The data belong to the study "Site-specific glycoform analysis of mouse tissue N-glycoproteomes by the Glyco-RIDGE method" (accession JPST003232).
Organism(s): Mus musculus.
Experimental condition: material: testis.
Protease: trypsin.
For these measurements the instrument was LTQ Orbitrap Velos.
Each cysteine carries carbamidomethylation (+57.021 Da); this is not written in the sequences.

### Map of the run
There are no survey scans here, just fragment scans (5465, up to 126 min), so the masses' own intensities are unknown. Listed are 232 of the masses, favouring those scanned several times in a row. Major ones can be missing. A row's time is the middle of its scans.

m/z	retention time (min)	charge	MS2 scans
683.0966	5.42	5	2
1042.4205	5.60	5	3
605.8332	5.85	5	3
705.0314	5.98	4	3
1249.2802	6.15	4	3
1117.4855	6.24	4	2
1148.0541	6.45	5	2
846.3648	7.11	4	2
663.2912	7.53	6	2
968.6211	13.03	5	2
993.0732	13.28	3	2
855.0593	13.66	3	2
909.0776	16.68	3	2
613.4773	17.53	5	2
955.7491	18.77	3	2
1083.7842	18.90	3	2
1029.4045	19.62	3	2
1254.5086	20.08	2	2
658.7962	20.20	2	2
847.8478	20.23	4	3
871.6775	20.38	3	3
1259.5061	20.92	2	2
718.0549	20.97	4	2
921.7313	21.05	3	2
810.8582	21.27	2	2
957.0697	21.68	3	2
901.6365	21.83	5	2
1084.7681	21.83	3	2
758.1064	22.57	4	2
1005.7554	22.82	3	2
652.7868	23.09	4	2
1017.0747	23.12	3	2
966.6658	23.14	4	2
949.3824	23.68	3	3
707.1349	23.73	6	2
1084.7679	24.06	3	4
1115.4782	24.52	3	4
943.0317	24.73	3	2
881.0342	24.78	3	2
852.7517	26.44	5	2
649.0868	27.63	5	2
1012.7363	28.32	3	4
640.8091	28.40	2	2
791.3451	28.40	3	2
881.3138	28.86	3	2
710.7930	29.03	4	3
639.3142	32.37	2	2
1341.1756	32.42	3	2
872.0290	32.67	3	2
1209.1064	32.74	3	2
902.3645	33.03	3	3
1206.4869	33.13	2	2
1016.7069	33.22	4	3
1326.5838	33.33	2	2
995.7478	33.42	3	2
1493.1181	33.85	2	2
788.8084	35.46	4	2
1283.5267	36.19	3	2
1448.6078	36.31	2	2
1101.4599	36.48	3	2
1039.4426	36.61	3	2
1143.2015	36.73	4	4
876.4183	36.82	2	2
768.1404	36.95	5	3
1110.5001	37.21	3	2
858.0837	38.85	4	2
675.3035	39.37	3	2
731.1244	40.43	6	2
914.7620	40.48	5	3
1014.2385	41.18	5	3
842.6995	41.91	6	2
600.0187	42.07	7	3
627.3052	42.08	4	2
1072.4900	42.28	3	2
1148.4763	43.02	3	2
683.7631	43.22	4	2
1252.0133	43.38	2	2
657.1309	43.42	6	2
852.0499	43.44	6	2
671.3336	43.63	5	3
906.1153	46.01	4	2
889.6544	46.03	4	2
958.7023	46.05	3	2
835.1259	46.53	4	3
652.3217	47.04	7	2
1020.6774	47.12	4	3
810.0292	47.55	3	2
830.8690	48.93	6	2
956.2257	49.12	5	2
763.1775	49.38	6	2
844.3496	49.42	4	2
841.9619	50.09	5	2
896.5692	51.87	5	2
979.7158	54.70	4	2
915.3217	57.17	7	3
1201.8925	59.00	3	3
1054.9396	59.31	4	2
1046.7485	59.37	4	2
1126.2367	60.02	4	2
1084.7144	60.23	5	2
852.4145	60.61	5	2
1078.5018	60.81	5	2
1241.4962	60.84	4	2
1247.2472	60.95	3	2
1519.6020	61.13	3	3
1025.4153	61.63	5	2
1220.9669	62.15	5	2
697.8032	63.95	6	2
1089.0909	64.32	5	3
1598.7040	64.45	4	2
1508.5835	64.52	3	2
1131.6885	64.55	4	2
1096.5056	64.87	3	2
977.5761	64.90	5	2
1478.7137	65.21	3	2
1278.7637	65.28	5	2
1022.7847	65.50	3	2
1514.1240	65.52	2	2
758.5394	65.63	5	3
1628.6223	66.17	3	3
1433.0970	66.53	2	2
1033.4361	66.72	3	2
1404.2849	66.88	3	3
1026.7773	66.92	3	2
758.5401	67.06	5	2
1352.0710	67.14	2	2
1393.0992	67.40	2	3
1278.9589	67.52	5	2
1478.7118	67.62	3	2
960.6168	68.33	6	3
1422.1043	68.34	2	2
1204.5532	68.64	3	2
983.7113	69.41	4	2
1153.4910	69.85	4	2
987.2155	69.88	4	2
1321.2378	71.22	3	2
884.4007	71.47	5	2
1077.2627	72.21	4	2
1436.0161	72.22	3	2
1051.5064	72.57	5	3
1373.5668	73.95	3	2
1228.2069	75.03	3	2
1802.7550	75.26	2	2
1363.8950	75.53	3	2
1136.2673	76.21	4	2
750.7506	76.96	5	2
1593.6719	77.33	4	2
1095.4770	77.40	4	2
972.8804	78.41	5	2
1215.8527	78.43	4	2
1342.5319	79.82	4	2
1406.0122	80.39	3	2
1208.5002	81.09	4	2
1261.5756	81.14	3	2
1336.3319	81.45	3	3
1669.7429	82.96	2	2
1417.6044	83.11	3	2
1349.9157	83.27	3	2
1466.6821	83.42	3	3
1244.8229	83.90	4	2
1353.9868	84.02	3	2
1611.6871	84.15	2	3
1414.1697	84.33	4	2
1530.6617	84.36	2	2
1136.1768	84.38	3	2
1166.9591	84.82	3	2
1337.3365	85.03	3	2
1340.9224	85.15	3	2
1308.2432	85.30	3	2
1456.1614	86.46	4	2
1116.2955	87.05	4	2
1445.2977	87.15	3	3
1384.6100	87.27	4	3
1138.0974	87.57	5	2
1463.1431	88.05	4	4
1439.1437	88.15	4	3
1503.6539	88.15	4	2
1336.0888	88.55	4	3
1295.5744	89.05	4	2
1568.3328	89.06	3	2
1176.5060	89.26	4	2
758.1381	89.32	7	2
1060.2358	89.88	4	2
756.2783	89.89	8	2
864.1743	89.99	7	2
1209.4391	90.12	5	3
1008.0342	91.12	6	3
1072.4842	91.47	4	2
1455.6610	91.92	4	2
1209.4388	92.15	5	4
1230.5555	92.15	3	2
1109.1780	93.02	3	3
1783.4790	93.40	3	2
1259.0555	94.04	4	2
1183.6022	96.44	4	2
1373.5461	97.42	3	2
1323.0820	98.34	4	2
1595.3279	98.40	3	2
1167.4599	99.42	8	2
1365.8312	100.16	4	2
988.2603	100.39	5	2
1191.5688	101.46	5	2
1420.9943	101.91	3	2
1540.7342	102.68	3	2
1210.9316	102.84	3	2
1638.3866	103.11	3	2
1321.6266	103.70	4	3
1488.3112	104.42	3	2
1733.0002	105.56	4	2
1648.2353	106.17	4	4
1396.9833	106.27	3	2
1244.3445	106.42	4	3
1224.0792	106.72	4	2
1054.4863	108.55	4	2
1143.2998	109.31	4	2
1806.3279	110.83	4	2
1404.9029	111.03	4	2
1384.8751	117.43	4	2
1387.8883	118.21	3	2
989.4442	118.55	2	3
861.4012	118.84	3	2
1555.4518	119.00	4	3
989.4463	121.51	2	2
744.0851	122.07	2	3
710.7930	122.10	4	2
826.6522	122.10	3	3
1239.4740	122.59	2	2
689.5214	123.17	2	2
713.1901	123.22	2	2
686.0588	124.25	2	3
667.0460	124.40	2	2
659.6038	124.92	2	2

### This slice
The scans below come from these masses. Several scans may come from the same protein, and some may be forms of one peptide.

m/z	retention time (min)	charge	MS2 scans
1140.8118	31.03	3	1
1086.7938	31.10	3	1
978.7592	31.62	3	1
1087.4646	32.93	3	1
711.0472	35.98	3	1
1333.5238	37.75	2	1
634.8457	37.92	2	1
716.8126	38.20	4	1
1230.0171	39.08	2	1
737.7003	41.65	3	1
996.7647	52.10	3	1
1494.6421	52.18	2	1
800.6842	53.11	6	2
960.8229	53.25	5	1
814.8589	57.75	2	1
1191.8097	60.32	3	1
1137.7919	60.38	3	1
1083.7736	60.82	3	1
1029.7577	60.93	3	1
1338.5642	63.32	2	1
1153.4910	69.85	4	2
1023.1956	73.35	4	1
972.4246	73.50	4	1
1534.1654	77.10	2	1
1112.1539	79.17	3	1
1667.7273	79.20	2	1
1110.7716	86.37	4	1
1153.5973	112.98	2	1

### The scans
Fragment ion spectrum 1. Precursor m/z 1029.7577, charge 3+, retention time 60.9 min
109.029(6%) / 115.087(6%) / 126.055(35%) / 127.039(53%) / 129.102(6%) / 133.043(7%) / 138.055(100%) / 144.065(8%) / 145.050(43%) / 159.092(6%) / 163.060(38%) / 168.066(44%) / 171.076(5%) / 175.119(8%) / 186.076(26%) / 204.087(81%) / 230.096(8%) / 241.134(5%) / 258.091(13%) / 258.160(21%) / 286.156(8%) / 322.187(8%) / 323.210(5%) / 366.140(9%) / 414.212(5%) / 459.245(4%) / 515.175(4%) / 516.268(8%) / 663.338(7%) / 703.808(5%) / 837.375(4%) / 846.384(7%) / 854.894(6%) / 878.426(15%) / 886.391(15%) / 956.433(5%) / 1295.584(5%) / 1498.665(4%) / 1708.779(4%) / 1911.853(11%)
Possible peptides: {"WVQSTN[Glycan:HexNAc2Hex6]DSQFGHFR": "fairly confident"}
Protein: Calreticulin-3 (Calr3, Q9D9Q6)
Assignments: [(138.055, "oxonium HexNAc fragment"), (144.065, "oxonium HexNAc fragment"), (159.092, "Imm-W"), (168.066, "oxonium HexNAc-2H2O"), (175.119, "y1"), (186.076, "oxonium HexNAc-H2O"), (204.087, "oxonium HexNAc"), (258.160, "a2"), (286.156, "b2"), (322.187, "y2"), (366.140, "oxonium HexHexNAc"), (414.212, "b3"), (459.245, "y3"), (516.268, "y4"), (663.338, "y5"), (703.808, "y12-NH3++"), (854.894, "Y0++"), (878.426, "y7"), (956.433, "Y1++"), (1295.584, "y11"), (1708.779, "Y0"), (1911.853, "Y1")]

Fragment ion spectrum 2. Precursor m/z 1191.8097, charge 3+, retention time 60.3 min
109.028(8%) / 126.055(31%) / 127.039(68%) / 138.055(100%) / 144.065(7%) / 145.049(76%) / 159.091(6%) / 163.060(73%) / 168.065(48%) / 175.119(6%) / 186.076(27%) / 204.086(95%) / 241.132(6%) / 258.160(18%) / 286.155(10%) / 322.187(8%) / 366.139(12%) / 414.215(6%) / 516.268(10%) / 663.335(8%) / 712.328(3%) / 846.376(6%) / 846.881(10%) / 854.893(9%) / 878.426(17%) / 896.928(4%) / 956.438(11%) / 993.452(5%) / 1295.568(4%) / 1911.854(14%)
Possible peptides: {"WVQSTN[Glycan:HexNAc2Hex9]DSQFGHFR": "fairly confident"}
Protein: Calreticulin-3 (Calr3, Q9D9Q6)
Assignments: [(138.055, "oxonium HexNAc fragment"), (144.065, "oxonium HexNAc fragment"), (159.091, "Imm-W"), (168.065, "oxonium HexNAc-2H2O"), (175.119, "y1"), (186.076, "oxonium HexNAc-H2O"), (204.086, "oxonium HexNAc"), (258.160, "a2"), (286.155, "b2"), (322.187, "y2"), (366.139, "oxonium HexHexNAc"), (414.215, "b3"), (516.268, "y4"), (663.335, "y5"), (712.328, "y12++"), (854.893, "Y0++"), (878.426, "y7"), (956.438, "Y1++"), (993.452, "y8"), (1295.568, "y11"), (1911.854, "Y1")]

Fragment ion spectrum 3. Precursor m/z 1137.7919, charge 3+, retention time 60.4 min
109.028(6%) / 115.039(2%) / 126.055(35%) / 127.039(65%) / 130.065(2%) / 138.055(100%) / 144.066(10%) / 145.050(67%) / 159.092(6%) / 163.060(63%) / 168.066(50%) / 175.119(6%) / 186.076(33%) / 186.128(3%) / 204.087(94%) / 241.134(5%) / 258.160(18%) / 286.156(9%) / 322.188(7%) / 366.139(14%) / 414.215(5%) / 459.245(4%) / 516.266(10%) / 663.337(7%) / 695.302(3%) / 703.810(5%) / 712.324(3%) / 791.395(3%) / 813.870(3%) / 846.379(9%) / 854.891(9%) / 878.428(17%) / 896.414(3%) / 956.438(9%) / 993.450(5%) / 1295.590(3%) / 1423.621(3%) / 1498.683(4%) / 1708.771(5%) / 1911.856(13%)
Possible peptides: {"WVQSTN[Glycan:HexNAc2Hex8]DSQFGHFR": "fairly confident"}
Protein: Calreticulin-3 (Calr3, Q9D9Q6)
Assignments: [(138.055, "oxonium HexNAc fragment"), (144.066, "oxonium HexNAc fragment"), (159.092, "Imm-W"), (168.066, "oxonium HexNAc-2H2O"), (175.119, "y1"), (186.076, "oxonium HexNAc-H2O"), (204.087, "oxonium HexNAc"), (258.160, "a2"), (286.156, "b2"), (322.188, "y2"), (366.139, "oxonium HexHexNAc"), (414.215, "b3"), (459.245, "y3"), (516.266, "y4"), (663.337, "y5"), (703.810, "y12-NH3++"), (712.324, "y12++"), (791.395, "y6"), (854.891, "Y0++"), (878.428, "y7"), (956.438, "Y1++"), (993.450, "y8"), (1295.590, "y11"), (1423.621, "y12"), (1708.771, "Y0"), (1911.856, "Y1")]

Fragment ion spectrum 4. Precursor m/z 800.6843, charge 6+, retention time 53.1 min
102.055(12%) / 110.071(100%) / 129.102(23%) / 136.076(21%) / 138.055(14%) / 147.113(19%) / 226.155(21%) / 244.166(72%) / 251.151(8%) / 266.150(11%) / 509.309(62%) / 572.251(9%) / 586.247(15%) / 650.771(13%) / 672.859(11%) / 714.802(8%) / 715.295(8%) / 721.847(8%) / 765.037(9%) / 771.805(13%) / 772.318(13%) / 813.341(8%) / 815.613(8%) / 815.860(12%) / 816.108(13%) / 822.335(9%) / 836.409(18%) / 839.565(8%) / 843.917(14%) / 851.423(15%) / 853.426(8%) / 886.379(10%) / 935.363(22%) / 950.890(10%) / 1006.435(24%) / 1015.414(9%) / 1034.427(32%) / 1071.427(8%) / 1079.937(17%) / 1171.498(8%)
Possible peptides: {"SSRNCESNVHEQNTQEEEIHPCERPKT[Phospho]PCERPIT[Phospho]PPAPK": "leaning"}
Protein: A-kinase anchor protein 3 (Akap3, O88987), if the peptide is right
Assignments: [(102.055, "Imm-E"), (110.071, "Imm-H"), (129.102, "y1-H2O"), (147.113, "y1"), (226.155, "y2-H2O"), (244.166, "y2"), (251.151, "internal IH"), (266.150, "internal PPA"), (509.309, "y5"), (586.247, "b10++"), (650.771, "b11++"), (672.859, "y12-H3PO4++"), (714.802, "b12++"), (721.847, "y12++"), (813.341, "b14-H2O++"), (822.335, "b14++"), (886.379, "b15++"), (935.363, "b8"), (950.890, "b16++"), (1006.435, "a9"), (1015.414, "b17++"), (1034.427, "b9"), (1071.427, "b18-NH3++"), (1079.937, "b18++"), (1171.498, "b10")]

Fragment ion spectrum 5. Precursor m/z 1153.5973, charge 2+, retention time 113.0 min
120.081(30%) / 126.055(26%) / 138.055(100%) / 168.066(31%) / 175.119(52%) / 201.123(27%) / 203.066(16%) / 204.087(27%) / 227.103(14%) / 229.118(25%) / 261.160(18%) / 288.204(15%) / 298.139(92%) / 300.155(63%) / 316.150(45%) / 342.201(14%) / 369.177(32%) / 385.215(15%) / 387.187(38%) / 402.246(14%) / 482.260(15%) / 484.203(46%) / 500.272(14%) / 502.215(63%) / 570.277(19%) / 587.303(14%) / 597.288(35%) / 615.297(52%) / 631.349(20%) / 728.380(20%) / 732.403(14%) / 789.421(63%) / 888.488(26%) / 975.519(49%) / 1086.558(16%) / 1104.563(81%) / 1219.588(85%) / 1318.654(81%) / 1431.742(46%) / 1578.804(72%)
Possible peptides: {"DSLADLIFLVDESVGTTQNLR": "confident"}
Protein: Collagen alpha-5(VI) chain (Col6a5, A6H584)
Assignments: [(120.081, "Imm-F"), (175.119, "y1"), (201.123, "internal SL"), (203.066, "b2"), (229.118, "internal DL"), (261.160, "internal IF"), (288.204, "y2"), (298.139, "b3-H2O"), (300.155, "internal LAD"), (316.150, "b3"), (342.201, "internal DLI"), (369.177, "b4-H2O"), (385.215, "y3-NH3"), (387.187, "b4"), (402.246, "y3"), (484.203, "b5-H2O"), (502.215, "b5"), (587.303, "a6"), (597.288, "b6-H2O"), (615.297, "b6"), (631.349, "y5"), (728.380, "b7"), (732.403, "y6"), (789.421, "y7"), (888.488, "y8"), (975.519, "y9"), (1086.558, "y10-H2O"), (1104.563, "y10"), (1219.588, "y11"), (1318.654, "y12"), (1431.742, "y13"), (1578.804, "y14")]

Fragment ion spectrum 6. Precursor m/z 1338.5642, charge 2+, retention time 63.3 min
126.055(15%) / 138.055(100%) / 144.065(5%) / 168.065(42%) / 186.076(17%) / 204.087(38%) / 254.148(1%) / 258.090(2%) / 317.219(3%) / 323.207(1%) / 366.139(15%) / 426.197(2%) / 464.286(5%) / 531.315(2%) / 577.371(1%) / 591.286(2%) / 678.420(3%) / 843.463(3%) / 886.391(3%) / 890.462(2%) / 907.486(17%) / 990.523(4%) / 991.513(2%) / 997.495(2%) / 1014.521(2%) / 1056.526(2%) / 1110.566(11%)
Possible peptides: {"NDTLFGIK with an N-glycan of about 1769 Da, composition not settled": "fairly confident"}
Protein: Macrophage mannose receptor 1 (Mrc1, Q61830)
Assignments: [(138.055, "oxonium HexNAc fragment"), (144.065, "oxonium HexNAc fragment"), (168.065, "oxonium HexNAc-2H2O"), (186.076, "oxonium HexNAc-H2O"), (204.087, "oxonium HexNAc"), (317.219, "y3"), (366.139, "oxonium HexHexNAc"), (426.197, "b4-H2O"), (464.286, "y4"), (577.371, "y5"), (591.286, "b5"), (678.420, "y6"), (907.486, "Y0"), (1110.566, "Y1")]

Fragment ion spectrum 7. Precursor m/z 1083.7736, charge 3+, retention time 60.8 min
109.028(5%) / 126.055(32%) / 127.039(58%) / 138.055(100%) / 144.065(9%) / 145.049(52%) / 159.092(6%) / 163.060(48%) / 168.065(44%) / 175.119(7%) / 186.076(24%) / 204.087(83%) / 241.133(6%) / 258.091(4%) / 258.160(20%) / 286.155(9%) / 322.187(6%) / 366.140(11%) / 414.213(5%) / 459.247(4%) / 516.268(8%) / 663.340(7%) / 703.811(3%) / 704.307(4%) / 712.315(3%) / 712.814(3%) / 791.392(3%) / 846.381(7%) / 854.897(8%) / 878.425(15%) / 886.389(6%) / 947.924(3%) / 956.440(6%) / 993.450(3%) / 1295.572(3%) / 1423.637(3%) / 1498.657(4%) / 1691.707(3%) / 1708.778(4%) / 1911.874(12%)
Possible peptides: {"WVQSTN[Glycan:HexNAc2Hex7]DSQFGHFR": "fairly confident"}
Protein: Calreticulin-3 (Calr3, Q9D9Q6)
Assignments: [(138.055, "oxonium HexNAc fragment"), (144.065, "oxonium HexNAc fragment"), (159.092, "Imm-W"), (168.065, "oxonium HexNAc-2H2O"), (175.119, "y1"), (186.076, "oxonium HexNAc-H2O"), (204.087, "oxonium HexNAc"), (258.160, "a2"), (286.155, "b2"), (322.187, "y2"), (366.140, "oxonium HexHexNAc"), (414.213, "b3"), (459.247, "y3"), (516.268, "y4"), (663.340, "y5"), (703.811, "y12-NH3++"), (704.307, "y12-NH3++ isotope"), (712.315, "y12++"), (712.814, "y12++ isotope"), (791.392, "y6"), (854.897, "Y0++"), (878.425, "y7"), (956.440, "Y1++"), (993.450, "y8"), (1295.572, "y11"), (1423.637, "y12"), (1708.778, "Y0"), (1911.874, "Y1")]

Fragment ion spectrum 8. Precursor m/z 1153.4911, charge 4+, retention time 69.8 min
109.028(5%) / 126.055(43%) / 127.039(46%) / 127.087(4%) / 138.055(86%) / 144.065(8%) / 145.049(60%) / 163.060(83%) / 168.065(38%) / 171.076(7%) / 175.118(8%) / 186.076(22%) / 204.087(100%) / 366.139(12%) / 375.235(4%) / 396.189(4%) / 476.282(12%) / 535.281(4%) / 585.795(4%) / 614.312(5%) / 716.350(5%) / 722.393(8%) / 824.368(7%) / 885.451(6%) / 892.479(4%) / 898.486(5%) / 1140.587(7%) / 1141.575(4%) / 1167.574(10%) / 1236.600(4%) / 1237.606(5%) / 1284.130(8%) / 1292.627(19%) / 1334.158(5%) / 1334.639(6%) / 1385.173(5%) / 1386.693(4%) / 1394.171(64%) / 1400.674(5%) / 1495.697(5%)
Possible peptides: {"SLDRHLYTTTGGETDFTN[Glycan:HexNAc2Hex10]VTSLR": "fairly confident"}
Protein: Sortilin (Sort1, Q6PHU5)
Assignments: [(138.055, "oxonium HexNAc fragment"), (144.065, "oxonium HexNAc fragment"), (168.065, "oxonium HexNAc-2H2O"), (175.118, "y1"), (186.076, "oxonium HexNAc-H2O"), (204.087, "oxonium HexNAc"), (366.139, "oxonium HexHexNAc"), (375.235, "y3"), (476.282, "y4"), (535.281, "b9-H2O++"), (585.795, "b10-H2O++"), (614.312, "b11-H2O++"), (716.350, "b13++"), (722.393, "b6"), (824.368, "b15++"), (885.451, "b7"), (1292.627, "Y0++"), (1394.171, "Y1++"), (1495.697, "Y2++")]

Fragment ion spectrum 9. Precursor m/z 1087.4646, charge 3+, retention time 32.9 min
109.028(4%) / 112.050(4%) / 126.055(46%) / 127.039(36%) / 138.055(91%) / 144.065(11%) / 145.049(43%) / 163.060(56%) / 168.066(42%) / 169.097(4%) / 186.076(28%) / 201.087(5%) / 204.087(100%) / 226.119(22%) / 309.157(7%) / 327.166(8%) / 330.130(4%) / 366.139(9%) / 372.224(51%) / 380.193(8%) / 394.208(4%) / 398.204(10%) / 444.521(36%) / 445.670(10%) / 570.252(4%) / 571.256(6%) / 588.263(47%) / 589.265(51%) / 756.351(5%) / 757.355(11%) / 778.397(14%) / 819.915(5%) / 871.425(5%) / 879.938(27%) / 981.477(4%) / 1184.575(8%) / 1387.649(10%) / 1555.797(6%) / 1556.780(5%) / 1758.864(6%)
Possible peptides: none found

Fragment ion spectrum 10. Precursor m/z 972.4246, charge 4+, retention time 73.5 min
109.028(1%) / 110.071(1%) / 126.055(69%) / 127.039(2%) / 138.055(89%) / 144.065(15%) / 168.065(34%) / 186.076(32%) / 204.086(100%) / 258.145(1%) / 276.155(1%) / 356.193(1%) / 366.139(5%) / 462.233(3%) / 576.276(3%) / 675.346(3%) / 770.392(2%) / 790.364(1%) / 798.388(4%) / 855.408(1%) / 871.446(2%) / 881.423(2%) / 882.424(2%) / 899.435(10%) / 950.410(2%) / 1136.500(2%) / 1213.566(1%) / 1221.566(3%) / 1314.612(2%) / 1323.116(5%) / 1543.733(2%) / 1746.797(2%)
Possible peptides: {"LNQASFHTPPNVSVCDVNWEK with an N-glycan of about 1445 Da, composition not settled": "fairly confident"}
Protein: Synaptophysin-like protein 1 (Sypl1, O09117)
Assignments: [(110.071, "Imm-H"), (138.055, "oxonium HexNAc fragment"), (144.065, "oxonium HexNAc fragment"), (168.065, "oxonium HexNAc-2H2O"), (186.076, "oxonium HexNAc-H2O"), (204.086, "oxonium HexNAc"), (258.145, "y2-H2O"), (276.155, "y2"), (356.193, "b3"), (366.139, "oxonium HexHexNAc"), (462.233, "y3"), (576.276, "y4"), (675.346, "y5"), (770.392, "a7"), (798.388, "b7"), (871.446, "a8"), (881.423, "b8-H2O"), (882.424, "b8-H2O isotope"), (899.435, "b8"), (950.410, "y7"), (1136.500, "y9"), (1221.566, "Y0++"), (1323.116, "Y1++")]

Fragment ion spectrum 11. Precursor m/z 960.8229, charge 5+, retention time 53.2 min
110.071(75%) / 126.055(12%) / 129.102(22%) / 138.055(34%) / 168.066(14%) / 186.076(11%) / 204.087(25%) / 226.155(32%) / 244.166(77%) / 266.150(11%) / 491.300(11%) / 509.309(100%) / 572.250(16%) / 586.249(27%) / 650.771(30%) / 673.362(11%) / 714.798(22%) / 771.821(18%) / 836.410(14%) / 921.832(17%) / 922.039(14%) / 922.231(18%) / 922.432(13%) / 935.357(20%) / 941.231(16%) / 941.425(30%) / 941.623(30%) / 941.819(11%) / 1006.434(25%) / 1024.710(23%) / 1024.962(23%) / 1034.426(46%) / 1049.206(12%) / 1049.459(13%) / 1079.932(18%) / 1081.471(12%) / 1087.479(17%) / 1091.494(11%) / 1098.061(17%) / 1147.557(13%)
Possible peptides: {"SSRNCESNVHEQNTQEEEIHPCERPKT[Phospho]PCERPIT[Phospho]PPAPK via the M+1 peak": "tentative", "SSRNCESNVHEQNT[Phospho]QEEEIHPCERPKT[Phospho]PCERPITPPAPK via the M+1 peak": "doubtful", "SSRNCESNVHEQNT[Phospho]QEEEIHPCERPKTPCERPIT[Phospho]PPAPK via the M+1 peak": "doubtful"}
Positional isomers that this scan does not fully resolve.
Protein: A-kinase anchor protein 3 (Akap3, O88987), if the peptide is right
Assignments (first sequence): [(110.071, "Imm-H"), (129.102, "y1-H2O"), (226.155, "y2-H2O"), (244.166, "y2"), (266.150, "internal PPA"), (509.309, "y5"), (586.249, "b10++"), (650.771, "b11++"), (714.798, "b12++"), (771.821, "b13++"), (935.357, "b8"), (1006.434, "a9"), (1034.426, "b9"), (1079.932, "b18++")]

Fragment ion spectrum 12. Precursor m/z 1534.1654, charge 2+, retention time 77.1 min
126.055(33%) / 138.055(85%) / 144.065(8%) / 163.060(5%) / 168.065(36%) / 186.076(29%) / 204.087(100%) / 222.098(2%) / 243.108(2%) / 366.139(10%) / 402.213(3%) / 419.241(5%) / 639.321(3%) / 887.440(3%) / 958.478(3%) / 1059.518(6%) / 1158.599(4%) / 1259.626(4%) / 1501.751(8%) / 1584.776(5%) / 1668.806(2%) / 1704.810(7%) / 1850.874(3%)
Possible peptides: {"N[Glycan:HexNAc3Hex5Fuc1]QTVTATFGYPFR": "fairly confident"}
Protein: Synaptophysin-like protein 1 (Sypl1, O09117)
Assignments: [(138.055, "oxonium HexNAc fragment"), (144.065, "oxonium HexNAc fragment"), (168.065, "oxonium HexNAc-2H2O"), (186.076, "oxonium HexNAc-H2O"), (204.087, "oxonium HexNAc"), (243.108, "b2"), (366.139, "oxonium HexHexNAc"), (402.213, "y3-NH3"), (419.241, "y3"), (639.321, "y5"), (887.440, "y7"), (958.478, "y8"), (1059.518, "y9"), (1158.599, "y10"), (1259.626, "y11"), (1501.751, "Y0"), (1704.810, "Y1"), (1850.874, "Y1+Fuc")]

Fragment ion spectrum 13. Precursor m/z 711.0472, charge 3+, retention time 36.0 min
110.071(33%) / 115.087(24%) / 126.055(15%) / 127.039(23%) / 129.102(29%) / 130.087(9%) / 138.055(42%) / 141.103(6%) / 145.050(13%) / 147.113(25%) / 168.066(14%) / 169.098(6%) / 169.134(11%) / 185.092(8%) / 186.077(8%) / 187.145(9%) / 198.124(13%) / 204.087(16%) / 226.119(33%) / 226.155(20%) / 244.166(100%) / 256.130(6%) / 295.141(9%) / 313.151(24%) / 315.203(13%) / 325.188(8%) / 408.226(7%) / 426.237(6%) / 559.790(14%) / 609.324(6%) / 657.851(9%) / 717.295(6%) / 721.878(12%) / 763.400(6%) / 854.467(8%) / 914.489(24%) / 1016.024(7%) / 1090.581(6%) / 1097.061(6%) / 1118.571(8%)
Possible peptides: {"PQSLHSGRSPAPVQTATTAPK": "fairly confident"}
Protein: Eukaryotic translation initiation factor 4 gamma 3 (Eif4g3, Q80XI3)
Assignments: [(110.071, "Imm-H"), (129.102, "y1-H2O"), (130.087, "y1-NH3"), (141.103, "internal PA-CO"), (147.113, "y1"), (169.098, "internal PA"), (185.092, "internal SP"), (198.124, "a2"), (226.119, "b2"), (226.155, "y2-H2O"), (244.166, "y2"), (256.130, "internal SPA"), (295.141, "b3-H2O"), (313.151, "b3"), (315.203, "y3"), (325.188, "internal PVQ"), (408.226, "b4-H2O"), (426.237, "b4"), (559.790, "b11++"), (657.851, "b13++"), (721.878, "b14++"), (763.400, "b15-H2O++"), (1090.581, "a11"), (1118.571, "b11")]

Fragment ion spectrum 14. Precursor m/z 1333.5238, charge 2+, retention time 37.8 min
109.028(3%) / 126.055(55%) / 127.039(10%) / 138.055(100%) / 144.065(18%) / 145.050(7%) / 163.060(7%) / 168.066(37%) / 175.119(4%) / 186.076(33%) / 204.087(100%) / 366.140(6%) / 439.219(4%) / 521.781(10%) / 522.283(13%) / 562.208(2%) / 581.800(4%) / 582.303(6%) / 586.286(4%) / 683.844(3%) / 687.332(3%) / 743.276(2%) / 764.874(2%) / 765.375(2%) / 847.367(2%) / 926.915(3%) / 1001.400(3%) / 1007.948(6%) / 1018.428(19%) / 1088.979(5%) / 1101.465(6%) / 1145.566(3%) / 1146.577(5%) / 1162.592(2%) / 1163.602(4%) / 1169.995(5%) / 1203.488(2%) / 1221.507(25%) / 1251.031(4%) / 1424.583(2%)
Possible peptides: {"GNCTFYEK carrying about 1648 Da of N-glycan of unsettled composition": "fairly confident"}
Protein: Signal peptide peptidase-like 2B (Sppl2b, Q3TD49)
Assignments: [(138.055, "oxonium HexNAc fragment"), (144.065, "oxonium HexNAc fragment"), (168.066, "oxonium HexNAc-2H2O"), (186.076, "oxonium HexNAc-H2O"), (204.087, "oxonium HexNAc"), (366.140, "oxonium HexHexNAc"), (439.219, "y3"), (562.208, "b5-H2O"), (586.286, "y4"), (687.332, "y5"), (743.276, "b6"), (847.367, "y6"), (1018.428, "Y0"), (1221.507, "Y1"), (1424.583, "Y2")]

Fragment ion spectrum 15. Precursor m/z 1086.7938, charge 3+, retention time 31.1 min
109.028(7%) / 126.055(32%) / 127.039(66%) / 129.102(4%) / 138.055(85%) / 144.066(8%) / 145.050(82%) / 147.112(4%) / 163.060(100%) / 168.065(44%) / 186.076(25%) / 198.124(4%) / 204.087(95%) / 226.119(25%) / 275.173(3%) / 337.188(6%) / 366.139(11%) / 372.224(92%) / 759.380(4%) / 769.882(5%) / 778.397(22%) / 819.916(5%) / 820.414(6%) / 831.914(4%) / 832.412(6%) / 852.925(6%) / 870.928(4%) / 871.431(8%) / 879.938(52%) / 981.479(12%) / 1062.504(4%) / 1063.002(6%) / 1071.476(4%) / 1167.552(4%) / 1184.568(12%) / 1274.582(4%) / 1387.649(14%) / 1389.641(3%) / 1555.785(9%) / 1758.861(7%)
Possible peptides: {"KPLN[Glycan:HexNAc2Hex8]NTENCIPQK": "fairly confident"}
Protein: Cystatin-8 (Cst8, P32766)
Assignments: [(129.102, "y1-H2O"), (138.055, "oxonium HexNAc fragment"), (144.066, "oxonium HexNAc fragment"), (147.112, "y1"), (168.065, "oxonium HexNAc-2H2O"), (186.076, "oxonium HexNAc-H2O"), (198.124, "internal PQ-CO"), (204.087, "oxonium HexNAc"), (226.119, "internal PQ"), (275.173, "y2"), (366.139, "oxonium HexHexNAc"), (372.224, "y3"), (759.380, "y6"), (778.397, "Y0++"), (879.938, "Y1++"), (981.479, "Y2++"), (1062.504, "Y3++"), (1063.002, "Y3++ isotope"), (1071.476, "b9"), (1167.552, "b10-NH3"), (1184.568, "b10"), (1555.785, "Y0"), (1758.861, "Y1")]

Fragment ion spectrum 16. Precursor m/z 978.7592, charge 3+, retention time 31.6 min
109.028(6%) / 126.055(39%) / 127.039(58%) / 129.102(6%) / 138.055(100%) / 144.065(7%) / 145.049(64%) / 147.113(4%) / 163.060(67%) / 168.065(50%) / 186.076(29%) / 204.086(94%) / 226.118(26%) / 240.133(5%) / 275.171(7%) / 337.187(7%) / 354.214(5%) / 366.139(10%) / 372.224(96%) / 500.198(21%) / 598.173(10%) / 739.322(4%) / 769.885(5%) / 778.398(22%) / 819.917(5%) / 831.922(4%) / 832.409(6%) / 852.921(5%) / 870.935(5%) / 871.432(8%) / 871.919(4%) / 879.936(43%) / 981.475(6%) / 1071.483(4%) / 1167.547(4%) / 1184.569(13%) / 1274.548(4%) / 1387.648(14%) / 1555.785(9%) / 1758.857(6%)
Possible peptides: {"KPLN[Glycan:HexNAc2Hex6]NTENCIPQK": "fairly confident"}
Protein: Cystatin-8 (Cst8, P32766)
Assignments: [(129.102, "y1-H2O"), (138.055, "oxonium HexNAc fragment"), (144.065, "oxonium HexNAc fragment"), (147.113, "y1"), (168.065, "oxonium HexNAc-2H2O"), (186.076, "oxonium HexNAc-H2O"), (204.086, "oxonium HexNAc"), (226.118, "internal PQ"), (275.171, "y2"), (354.214, "y3-H2O"), (366.139, "oxonium HexHexNAc"), (372.224, "y3"), (778.398, "Y0++"), (879.936, "Y1++"), (981.475, "Y2++"), (1071.483, "b9"), (1167.547, "b10-NH3"), (1184.569, "b10"), (1555.785, "Y0"), (1758.857, "Y1")]

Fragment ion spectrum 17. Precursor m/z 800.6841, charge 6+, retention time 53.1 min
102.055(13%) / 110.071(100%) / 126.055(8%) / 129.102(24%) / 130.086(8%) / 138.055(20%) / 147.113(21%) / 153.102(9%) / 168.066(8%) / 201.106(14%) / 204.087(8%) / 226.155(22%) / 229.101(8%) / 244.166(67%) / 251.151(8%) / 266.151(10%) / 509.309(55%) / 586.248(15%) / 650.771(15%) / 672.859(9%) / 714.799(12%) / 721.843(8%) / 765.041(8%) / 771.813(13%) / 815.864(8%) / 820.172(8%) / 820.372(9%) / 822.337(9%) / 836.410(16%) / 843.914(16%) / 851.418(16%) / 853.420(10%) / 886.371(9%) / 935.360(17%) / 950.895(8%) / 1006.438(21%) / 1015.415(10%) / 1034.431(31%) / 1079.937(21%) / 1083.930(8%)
Possible peptides: {"SSRNCESNVHEQNTQEEEIHPCERPKT[Phospho]PCERPIT[Phospho]PPAPK": "leaning"}
Protein: A-kinase anchor protein 3 (Akap3, O88987), if the peptide is right
Assignments: [(102.055, "Imm-E"), (110.071, "Imm-H"), (129.102, "y1-H2O"), (130.086, "y1-NH3"), (147.113, "y1"), (226.155, "y2-H2O"), (244.166, "y2"), (251.151, "internal IH"), (266.151, "internal PPA"), (509.309, "y5"), (586.248, "b10++"), (650.771, "b11++"), (672.859, "y12-H3PO4++"), (714.799, "b12++"), (721.843, "y12++"), (771.813, "b13++"), (822.337, "b14++"), (886.371, "b15++"), (935.360, "b8"), (950.895, "b16++"), (1006.438, "a9"), (1015.415, "b17++"), (1034.431, "b9"), (1079.937, "b18++")]

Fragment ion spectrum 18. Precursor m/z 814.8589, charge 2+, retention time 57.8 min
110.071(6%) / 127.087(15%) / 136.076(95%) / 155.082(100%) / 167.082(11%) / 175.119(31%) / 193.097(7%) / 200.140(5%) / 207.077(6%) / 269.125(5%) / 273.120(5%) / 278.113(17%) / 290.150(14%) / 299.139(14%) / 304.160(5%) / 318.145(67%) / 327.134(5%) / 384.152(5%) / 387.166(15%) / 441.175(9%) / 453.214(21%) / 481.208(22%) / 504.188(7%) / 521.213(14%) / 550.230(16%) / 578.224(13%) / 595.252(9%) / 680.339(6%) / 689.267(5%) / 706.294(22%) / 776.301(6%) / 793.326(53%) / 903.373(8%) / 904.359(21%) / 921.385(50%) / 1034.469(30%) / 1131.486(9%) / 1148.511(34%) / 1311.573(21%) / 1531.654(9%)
Possible peptides: {"PGYYNLQSGQGCER": "confident"}
Protein: Laminin subunit gamma-1 (Lamc1, P02468)
Assignments: [(127.087, "a2"), (136.076, "Imm-Y"), (155.082, "b2"), (175.119, "y1"), (273.120, "internal QSG"), (278.113, "internal YN"), (290.150, "a3"), (299.139, "internal YY-CO"), (304.160, "y2"), (318.145, "b3"), (327.134, "internal YY"), (384.152, "internal GYY"), (441.175, "internal YYN"), (453.214, "a4"), (481.208, "b4"), (504.188, "y4-NH3"), (521.213, "y4"), (578.224, "b5-NH3"), (595.252, "b5"), (689.267, "y6-NH3"), (706.294, "y6"), (776.301, "y7-NH3"), (793.326, "y7"), (903.373, "y8-H2O"), (904.359, "y8-NH3"), (921.385, "y8"), (1034.469, "y9"), (1131.486, "y10-NH3"), (1148.511, "y10"), (1311.573, "y11"), (1531.654, "y13")]

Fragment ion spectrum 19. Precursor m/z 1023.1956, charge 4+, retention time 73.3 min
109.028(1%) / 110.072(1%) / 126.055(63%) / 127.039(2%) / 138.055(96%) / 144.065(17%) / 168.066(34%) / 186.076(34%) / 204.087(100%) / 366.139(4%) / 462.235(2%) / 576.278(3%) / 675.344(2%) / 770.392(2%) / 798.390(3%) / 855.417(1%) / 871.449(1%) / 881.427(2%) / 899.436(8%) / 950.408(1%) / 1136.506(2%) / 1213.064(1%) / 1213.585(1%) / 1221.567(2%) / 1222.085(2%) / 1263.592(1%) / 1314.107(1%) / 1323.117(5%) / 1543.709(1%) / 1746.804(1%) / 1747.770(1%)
Possible peptides: not identified

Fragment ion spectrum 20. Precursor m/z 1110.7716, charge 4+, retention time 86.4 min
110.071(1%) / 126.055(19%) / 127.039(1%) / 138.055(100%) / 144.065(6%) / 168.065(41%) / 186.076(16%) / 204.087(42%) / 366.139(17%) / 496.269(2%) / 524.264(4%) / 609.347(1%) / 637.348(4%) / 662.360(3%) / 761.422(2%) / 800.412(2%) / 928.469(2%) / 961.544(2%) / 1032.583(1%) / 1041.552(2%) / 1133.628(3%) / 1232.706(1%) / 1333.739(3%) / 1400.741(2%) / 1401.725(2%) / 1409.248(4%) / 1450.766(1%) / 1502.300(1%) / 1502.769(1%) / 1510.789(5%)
Possible peptides: {"ICLHLYQLN[Glycan:HexNAc4Hex5]ETVTVTASLVSQSGRK": "fairly confident"}
Protein: Murinoglobulin-1 (Mug1, P28665)
Assignments: [(110.071, "Imm-H"), (138.055, "oxonium HexNAc fragment"), (144.065, "oxonium HexNAc fragment"), (168.065, "oxonium HexNAc-2H2O"), (186.076, "oxonium HexNAc-H2O"), (204.087, "oxonium HexNAc"), (366.139, "oxonium HexHexNAc"), (496.269, "a4"), (524.264, "b4"), (637.348, "b5"), (662.360, "y6"), (761.422, "y7"), (800.412, "b6"), (928.469, "b7"), (961.544, "y9"), (1032.583, "y10"), (1041.552, "b8"), (1133.628, "y11"), (1232.706, "y12"), (1333.739, "y13"), (1409.248, "Y0++"), (1510.789, "Y1++")]

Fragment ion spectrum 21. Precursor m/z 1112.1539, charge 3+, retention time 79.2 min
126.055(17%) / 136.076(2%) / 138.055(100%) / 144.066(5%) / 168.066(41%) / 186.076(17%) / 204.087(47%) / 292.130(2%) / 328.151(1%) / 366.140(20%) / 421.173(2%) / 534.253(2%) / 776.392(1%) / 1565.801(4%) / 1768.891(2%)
Possible peptides: {"YQEIIELESSLNK with an N-glycan of about 1769 Da, composition not settled": "fairly confident"}
Protein: Collagen alpha-5(VI) chain (Col6a5, A6H584)
Assignments: [(136.076, "Imm-Y"), (138.055, "oxonium HexNAc fragment"), (144.066, "oxonium HexNAc fragment"), (168.066, "oxonium HexNAc-2H2O"), (186.076, "oxonium HexNAc-H2O"), (204.087, "oxonium HexNAc"), (292.130, "b2"), (366.140, "oxonium HexHexNAc"), (421.173, "b3"), (534.253, "b4"), (776.392, "b6"), (1565.801, "Y0"), (1768.891, "Y1")]

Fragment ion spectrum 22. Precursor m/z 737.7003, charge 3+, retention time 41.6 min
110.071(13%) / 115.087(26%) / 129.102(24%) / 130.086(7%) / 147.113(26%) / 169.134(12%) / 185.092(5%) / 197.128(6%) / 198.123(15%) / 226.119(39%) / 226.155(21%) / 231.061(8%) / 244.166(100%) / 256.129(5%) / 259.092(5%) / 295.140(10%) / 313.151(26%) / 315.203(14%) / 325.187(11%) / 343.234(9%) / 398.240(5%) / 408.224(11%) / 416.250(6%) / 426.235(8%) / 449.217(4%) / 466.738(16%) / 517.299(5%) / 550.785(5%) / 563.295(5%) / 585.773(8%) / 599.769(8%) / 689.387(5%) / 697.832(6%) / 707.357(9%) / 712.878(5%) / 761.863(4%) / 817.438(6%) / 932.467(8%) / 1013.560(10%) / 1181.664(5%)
Against scan 13, this peptide measures about 79.96 Da heavier. The peaks in common include scan 13's b2, b3, b4, y1, y2 and y3. Shifted by that mass, divided by the ion's charge: that scan's b11++ to 599.769, b13++ to 697.832, b14++ to 761.863.
Possible peptides: {"PQSLHSGRS[Phospho]PAPVQTATTAPK": "fairly confident", "PQSLHS[Phospho]GRSPAPVQTATTAPK": "doubtful"}
Positional isomers that this scan does not fully resolve.
Protein: Eukaryotic translation initiation factor 4 gamma 3 (Eif4g3, Q80XI3)
Assignments (first sequence): [(110.071, "Imm-H"), (129.102, "y1-H2O"), (130.086, "y1-NH3"), (147.113, "y1"), (169.134, "internal PV-CO"), (197.128, "internal PV"), (198.123, "a2"), (226.119, "b2"), (226.155, "y2-H2O"), (244.166, "y2"), (295.140, "b3-H2O"), (313.151, "b3"), (315.203, "y3"), (325.187, "internal PVQ"), (398.240, "y4-H2O"), (408.224, "b4-H2O"), (416.250, "y4"), (426.235, "b4"), (466.738, "b9-H3PO4++"), (517.299, "y5"), (550.785, "b11-H3PO4++"), (563.295, "b5"), (599.769, "b11++"), (689.387, "y7"), (697.832, "b13++"), (712.878, "b14-H3PO4++"), (761.863, "b14++"), (817.438, "y8"), (932.467, "b9-H3PO4"), (1013.560, "y10")]

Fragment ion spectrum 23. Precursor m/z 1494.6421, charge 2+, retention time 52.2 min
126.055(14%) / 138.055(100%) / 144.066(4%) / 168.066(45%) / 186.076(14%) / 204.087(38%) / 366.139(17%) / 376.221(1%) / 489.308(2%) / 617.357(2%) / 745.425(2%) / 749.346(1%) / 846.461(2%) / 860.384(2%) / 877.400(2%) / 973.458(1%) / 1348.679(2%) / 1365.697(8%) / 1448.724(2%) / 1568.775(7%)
Possible peptides: {"YLN[Glycan:HexNAc4Hex5]ETQQLTQK": "fairly confident"}
Protein: Murinoglobulin-1 (Mug1, P28665)
Assignments: [(138.055, "oxonium HexNAc fragment"), (144.066, "oxonium HexNAc fragment"), (168.066, "oxonium HexNAc-2H2O"), (186.076, "oxonium HexNAc-H2O"), (204.087, "oxonium HexNAc"), (366.139, "oxonium HexHexNAc"), (376.221, "y3"), (489.308, "y4"), (617.357, "y5"), (745.425, "y6"), (749.346, "b6"), (846.461, "y7"), (860.384, "b7-NH3"), (877.400, "b7"), (973.458, "b8-NH3"), (1365.697, "Y0"), (1568.775, "Y1")]

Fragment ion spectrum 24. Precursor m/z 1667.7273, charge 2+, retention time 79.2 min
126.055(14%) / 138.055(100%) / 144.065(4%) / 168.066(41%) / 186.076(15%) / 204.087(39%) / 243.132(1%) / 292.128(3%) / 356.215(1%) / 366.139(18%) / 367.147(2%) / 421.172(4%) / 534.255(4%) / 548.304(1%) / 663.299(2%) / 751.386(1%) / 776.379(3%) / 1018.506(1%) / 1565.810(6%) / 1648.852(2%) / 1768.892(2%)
Possible peptides: {"YQEIIELESSLNK, glycosylated (about 1769 Da of glycan, composition uncertain)": "fairly confident"}
Protein: Collagen alpha-5(VI) chain (Col6a5, A6H584)
Assignments: [(138.055, "oxonium HexNAc fragment"), (144.065, "oxonium HexNAc fragment"), (168.066, "oxonium HexNAc-2H2O"), (186.076, "oxonium HexNAc-H2O"), (204.087, "oxonium HexNAc"), (243.132, "internal EI"), (292.128, "b2"), (356.215, "internal EII"), (366.139, "oxonium HexHexNAc"), (421.172, "b3"), (534.255, "b4"), (548.304, "y5"), (776.379, "b6"), (1018.506, "b8"), (1565.810, "Y0"), (1768.892, "Y1")]

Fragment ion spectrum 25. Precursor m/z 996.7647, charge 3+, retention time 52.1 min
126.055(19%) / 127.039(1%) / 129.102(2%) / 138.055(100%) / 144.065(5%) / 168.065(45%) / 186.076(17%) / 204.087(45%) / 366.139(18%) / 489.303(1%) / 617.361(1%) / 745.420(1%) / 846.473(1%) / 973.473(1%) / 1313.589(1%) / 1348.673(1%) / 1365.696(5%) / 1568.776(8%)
Possible peptides: {"YLN[Glycan:HexNAc4Hex5]ETQQLTQK": "fairly confident"}
Protein: Murinoglobulin-1 (Mug1, P28665)
Assignments: [(129.102, "y1-H2O"), (138.055, "oxonium HexNAc fragment"), (144.065, "oxonium HexNAc fragment"), (168.065, "oxonium HexNAc-2H2O"), (186.076, "oxonium HexNAc-H2O"), (204.087, "oxonium HexNAc"), (366.139, "oxonium HexHexNAc"), (489.303, "y4"), (617.361, "y5"), (745.420, "y6"), (846.473, "y7"), (973.473, "b8-NH3"), (1365.696, "Y0"), (1568.776, "Y1")]

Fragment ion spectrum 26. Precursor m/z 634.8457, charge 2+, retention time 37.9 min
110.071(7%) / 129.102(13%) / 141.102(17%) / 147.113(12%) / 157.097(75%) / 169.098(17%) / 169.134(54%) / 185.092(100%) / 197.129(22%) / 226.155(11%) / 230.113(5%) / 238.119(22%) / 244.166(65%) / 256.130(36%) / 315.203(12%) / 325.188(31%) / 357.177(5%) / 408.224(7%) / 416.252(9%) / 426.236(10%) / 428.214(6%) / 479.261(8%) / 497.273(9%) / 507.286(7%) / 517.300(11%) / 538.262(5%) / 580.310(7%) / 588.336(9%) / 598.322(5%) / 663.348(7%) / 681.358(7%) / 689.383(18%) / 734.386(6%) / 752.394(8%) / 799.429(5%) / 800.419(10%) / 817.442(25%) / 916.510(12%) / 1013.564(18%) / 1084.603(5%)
Compared with scan 13, the neutral mass is about 862.44 Da lighter. The peaks in common include scan 13's y1, y2 and y3. Moved by the same mass: scan 13's b11 to 256.130 (b3 here).
Possible peptides: {"SPAPVQTATTAPK": "confident"}
Protein: Eukaryotic translation initiation factor 4 gamma 3 (Eif4g3, Q80XI3)
Assignments: [(129.102, "y1-H2O"), (141.102, "internal PA-CO"), (147.113, "y1"), (157.097, "a2"), (169.098, "internal PA"), (169.134, "internal PV-CO"), (185.092, "b2"), (197.129, "internal PV"), (226.155, "y2-H2O"), (230.113, "internal QT"), (238.119, "b3-H2O"), (244.166, "y2"), (256.130, "b3"), (315.203, "y3"), (325.188, "internal PVQ"), (416.252, "y4"), (426.236, "internal PVQT"), (497.273, "internal PVQTA"), (507.286, "y10++"), (517.300, "y5"), (580.310, "b6"), (588.336, "y6"), (598.322, "internal PVQTAT"), (663.348, "b7-H2O"), (681.358, "b7"), (689.383, "y7"), (734.386, "b8-H2O"), (752.394, "b8"), (799.429, "y8-H2O"), (800.419, "y8-NH3"), (817.442, "y8"), (916.510, "y9"), (1013.564, "y10"), (1084.603, "y11")]

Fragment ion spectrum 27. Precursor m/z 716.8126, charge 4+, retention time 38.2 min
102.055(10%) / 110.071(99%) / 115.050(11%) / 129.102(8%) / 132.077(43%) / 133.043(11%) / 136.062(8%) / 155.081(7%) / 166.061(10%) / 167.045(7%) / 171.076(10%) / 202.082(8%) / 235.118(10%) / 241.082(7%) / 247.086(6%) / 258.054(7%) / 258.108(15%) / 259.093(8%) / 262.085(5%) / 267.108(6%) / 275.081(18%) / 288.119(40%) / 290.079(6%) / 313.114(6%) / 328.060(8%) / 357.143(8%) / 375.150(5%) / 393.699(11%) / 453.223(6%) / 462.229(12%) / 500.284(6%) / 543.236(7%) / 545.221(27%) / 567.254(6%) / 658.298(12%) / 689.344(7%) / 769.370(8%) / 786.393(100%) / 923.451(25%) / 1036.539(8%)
Possible peptides: {"NCESNVHEQNTQEEEIHPCERPK": "tentative"}
Protein: A-kinase anchor protein 3 (Akap3, O88987), if the peptide is right
Assignments: [(102.055, "Imm-E"), (110.071, "Imm-H"), (129.102, "y1-H2O"), (133.043, "Imm-C(cam)"), (202.082, "internal SN"), (235.118, "internal HP"), (241.082, "internal EE-H2O"), (247.086, "a2"), (258.054, "b2-NH3"), (258.108, "internal EQ"), (259.093, "internal EE"), (262.085, "internal CE-CO"), (267.108, "internal HE"), (275.081, "b2"), (290.079, "internal CE"), (393.699, "y6++"), (453.223, "y7-H2O++"), (462.229, "y7++"), (543.236, "internal PCER"), (689.344, "y5"), (769.370, "y6-NH3"), (786.393, "y6"), (923.451, "y7"), (1036.539, "y8")]

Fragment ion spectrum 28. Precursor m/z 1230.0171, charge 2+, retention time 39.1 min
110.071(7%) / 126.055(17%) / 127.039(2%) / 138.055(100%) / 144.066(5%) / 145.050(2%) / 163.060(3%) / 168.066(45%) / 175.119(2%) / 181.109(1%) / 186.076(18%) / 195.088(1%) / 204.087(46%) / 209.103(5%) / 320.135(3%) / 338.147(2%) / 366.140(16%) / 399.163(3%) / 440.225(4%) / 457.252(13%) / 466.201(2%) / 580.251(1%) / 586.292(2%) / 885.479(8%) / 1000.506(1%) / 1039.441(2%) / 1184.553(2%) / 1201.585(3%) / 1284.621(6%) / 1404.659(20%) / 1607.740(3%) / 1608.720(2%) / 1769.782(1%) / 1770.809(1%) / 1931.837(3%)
Possible peptides: {"SN[Glycan:HexNAc3Hex4]DSVLEPANR": "fairly confident"}
Protein: Collagen alpha-5(VI) chain (Col6a5, A6H584)
Assignments: [(138.055, "oxonium HexNAc fragment"), (144.066, "oxonium HexNAc fragment"), (168.066, "oxonium HexNAc-2H2O"), (175.119, "y1"), (186.076, "oxonium HexNAc-H2O"), (204.087, "oxonium HexNAc"), (366.140, "oxonium HexHexNAc"), (440.225, "y4-NH3"), (457.252, "y4"), (586.292, "y5"), (885.479, "y8"), (1000.506, "y9"), (1201.585, "Y0"), (1404.659, "Y1"), (1607.740, "Y2"), (1769.782, "Y3"), (1931.837, "Y4")]

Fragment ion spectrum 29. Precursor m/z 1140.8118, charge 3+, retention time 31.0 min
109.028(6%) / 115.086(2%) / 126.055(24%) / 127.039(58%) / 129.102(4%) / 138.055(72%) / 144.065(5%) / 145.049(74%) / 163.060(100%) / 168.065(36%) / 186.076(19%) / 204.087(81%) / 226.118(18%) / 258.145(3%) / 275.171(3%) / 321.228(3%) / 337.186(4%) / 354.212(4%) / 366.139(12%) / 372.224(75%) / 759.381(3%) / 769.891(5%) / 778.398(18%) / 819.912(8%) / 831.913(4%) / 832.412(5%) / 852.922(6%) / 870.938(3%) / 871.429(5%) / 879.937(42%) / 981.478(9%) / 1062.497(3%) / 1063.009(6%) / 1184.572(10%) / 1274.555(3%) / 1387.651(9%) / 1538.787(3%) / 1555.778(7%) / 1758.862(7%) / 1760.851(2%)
Possible peptides: {"KPLN[Glycan:HexNAc2Hex9]NTENCIPQK": "fairly confident"}
Protein: Cystatin-8 (Cst8, P32766)
Assignments: [(129.102, "y1-H2O"), (138.055, "oxonium HexNAc fragment"), (144.065, "oxonium HexNAc fragment"), (168.065, "oxonium HexNAc-2H2O"), (186.076, "oxonium HexNAc-H2O"), (204.087, "oxonium HexNAc"), (226.118, "internal PQ"), (258.145, "y2-NH3"), (275.171, "y2"), (321.228, "b3-H2O"), (354.212, "y3-H2O"), (366.139, "oxonium HexHexNAc"), (372.224, "y3"), (759.381, "y6"), (778.398, "Y0++"), (879.937, "Y1++"), (981.478, "Y2++"), (1062.497, "Y3++"), (1184.572, "b10"), (1555.778, "Y0"), (1758.862, "Y1")]

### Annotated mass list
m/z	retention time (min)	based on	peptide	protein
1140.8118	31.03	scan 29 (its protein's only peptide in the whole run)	KPLN[Glycan:HexNAc2Hex9]NTENCIPQK	Cst8 (rests on one peptide)
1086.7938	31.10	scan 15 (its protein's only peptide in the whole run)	KPLN[Glycan:HexNAc2Hex8]NTENCIPQK	Cst8 (rests on one peptide)
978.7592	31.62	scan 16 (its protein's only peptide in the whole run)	KPLN[Glycan:HexNAc2Hex6]NTENCIPQK	Cst8 (rests on one peptide)
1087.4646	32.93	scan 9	unlabelled	-
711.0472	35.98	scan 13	PQSLHSGRSPAPVQTATTAPK	Eif4g3
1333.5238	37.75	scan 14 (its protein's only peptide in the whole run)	GNCTFYEK, glycosylated (about 1648 Da of glycan, composition uncertain)	Sppl2b (rests on one peptide)
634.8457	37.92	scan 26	SPAPVQTATTAPK	Eif4g3
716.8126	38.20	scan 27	NCESNVHEQNTQEEEIHPCERPK (uncertain)	Akap3, if the peptide is right
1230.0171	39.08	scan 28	SN[Glycan:HexNAc3Hex4]DSVLEPANR	Col6a5
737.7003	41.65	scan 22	PQSLHSGRS[Phospho]PAPVQTATTAPK (site uncertain)	Eif4g3
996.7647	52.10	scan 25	YLN[Glycan:HexNAc4Hex5]ETQQLTQK	Mug1
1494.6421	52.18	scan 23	YLN[Glycan:HexNAc4Hex5]ETQQLTQK	Mug1
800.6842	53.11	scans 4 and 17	SSRNCESNVHEQNTQEEEIHPCERPKT[Phospho]PCERPIT[Phospho]PPAPK (uncertain)	Akap3, if the peptide is right
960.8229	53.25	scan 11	SSRNCESNVHEQNTQEEEIHPCERPKT[Phospho]PCERPIT[Phospho]PPAPK via the M+1 peak (only a guess)	Akap3, if the peptide is right
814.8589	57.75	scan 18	PGYYNLQSGQGCER	Lamc1
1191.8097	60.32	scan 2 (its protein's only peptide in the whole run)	WVQSTN[Glycan:HexNAc2Hex9]DSQFGHFR	Calr3 (rests on one peptide)
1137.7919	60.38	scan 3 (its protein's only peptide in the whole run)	WVQSTN[Glycan:HexNAc2Hex8]DSQFGHFR	Calr3 (rests on one peptide)
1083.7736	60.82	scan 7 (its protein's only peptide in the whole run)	WVQSTN[Glycan:HexNAc2Hex7]DSQFGHFR	Calr3 (rests on one peptide)
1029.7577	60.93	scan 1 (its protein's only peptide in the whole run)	WVQSTN[Glycan:HexNAc2Hex6]DSQFGHFR	Calr3 (rests on one peptide)
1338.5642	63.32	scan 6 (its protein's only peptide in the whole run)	NDTLFGIK with an N-glycan of about 1769 Da, composition not settled	Mrc1 (rests on one peptide)
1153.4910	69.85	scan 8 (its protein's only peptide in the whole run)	SLDRHLYTTTGGETDFTN[Glycan:HexNAc2Hex10]VTSLR	Sort1 (rests on one peptide)
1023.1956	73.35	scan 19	unlabelled	-
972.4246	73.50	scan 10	LNQASFHTPPNVSVCDVNWEK plus an N-glycan near 1445 Da; its composition is open	Sypl1
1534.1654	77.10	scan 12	N[Glycan:HexNAc3Hex5Fuc1]QTVTATFGYPFR	Sypl1
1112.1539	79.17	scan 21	YQEIIELESSLNK with an N-glycan of about 1769 Da, composition not settled	Col6a5
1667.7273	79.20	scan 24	YQEIIELESSLNK plus an N-glycan near 1769 Da; its composition is open	Col6a5
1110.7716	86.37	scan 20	ICLHLYQLN[Glycan:HexNAc4Hex5]ETVTVTASLVSQSGRK	Mug1
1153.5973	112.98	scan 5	DSLADLIFLVDESVGTTQNLR	Col6a5

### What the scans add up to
- Scans 5, 21, 24 and 28: 3 peptides of Collagen alpha-5(VI) chain (Col6a5, A6H584). These scans cover residues 264-284, 587-597 and 1085-1097 of its 2640 residues.
- Scans 10 and 12: 2 peptides of Synaptophysin-like protein 1 (Sypl1, O09117). These scans cover residues 72-105 of its 261 residues.
- Scans 13, 22 and 26: 2 peptides of Eukaryotic translation initiation factor 4 gamma 3 (Eif4g3, Q80XI3). These scans cover residues 482-502 of its 1579 residues.
- Scans 20, 23 and 25: 2 peptides of Murinoglobulin-1 (Mug1, P28665). These scans cover residues 47-71 and 991-1001 of its 1476 residues.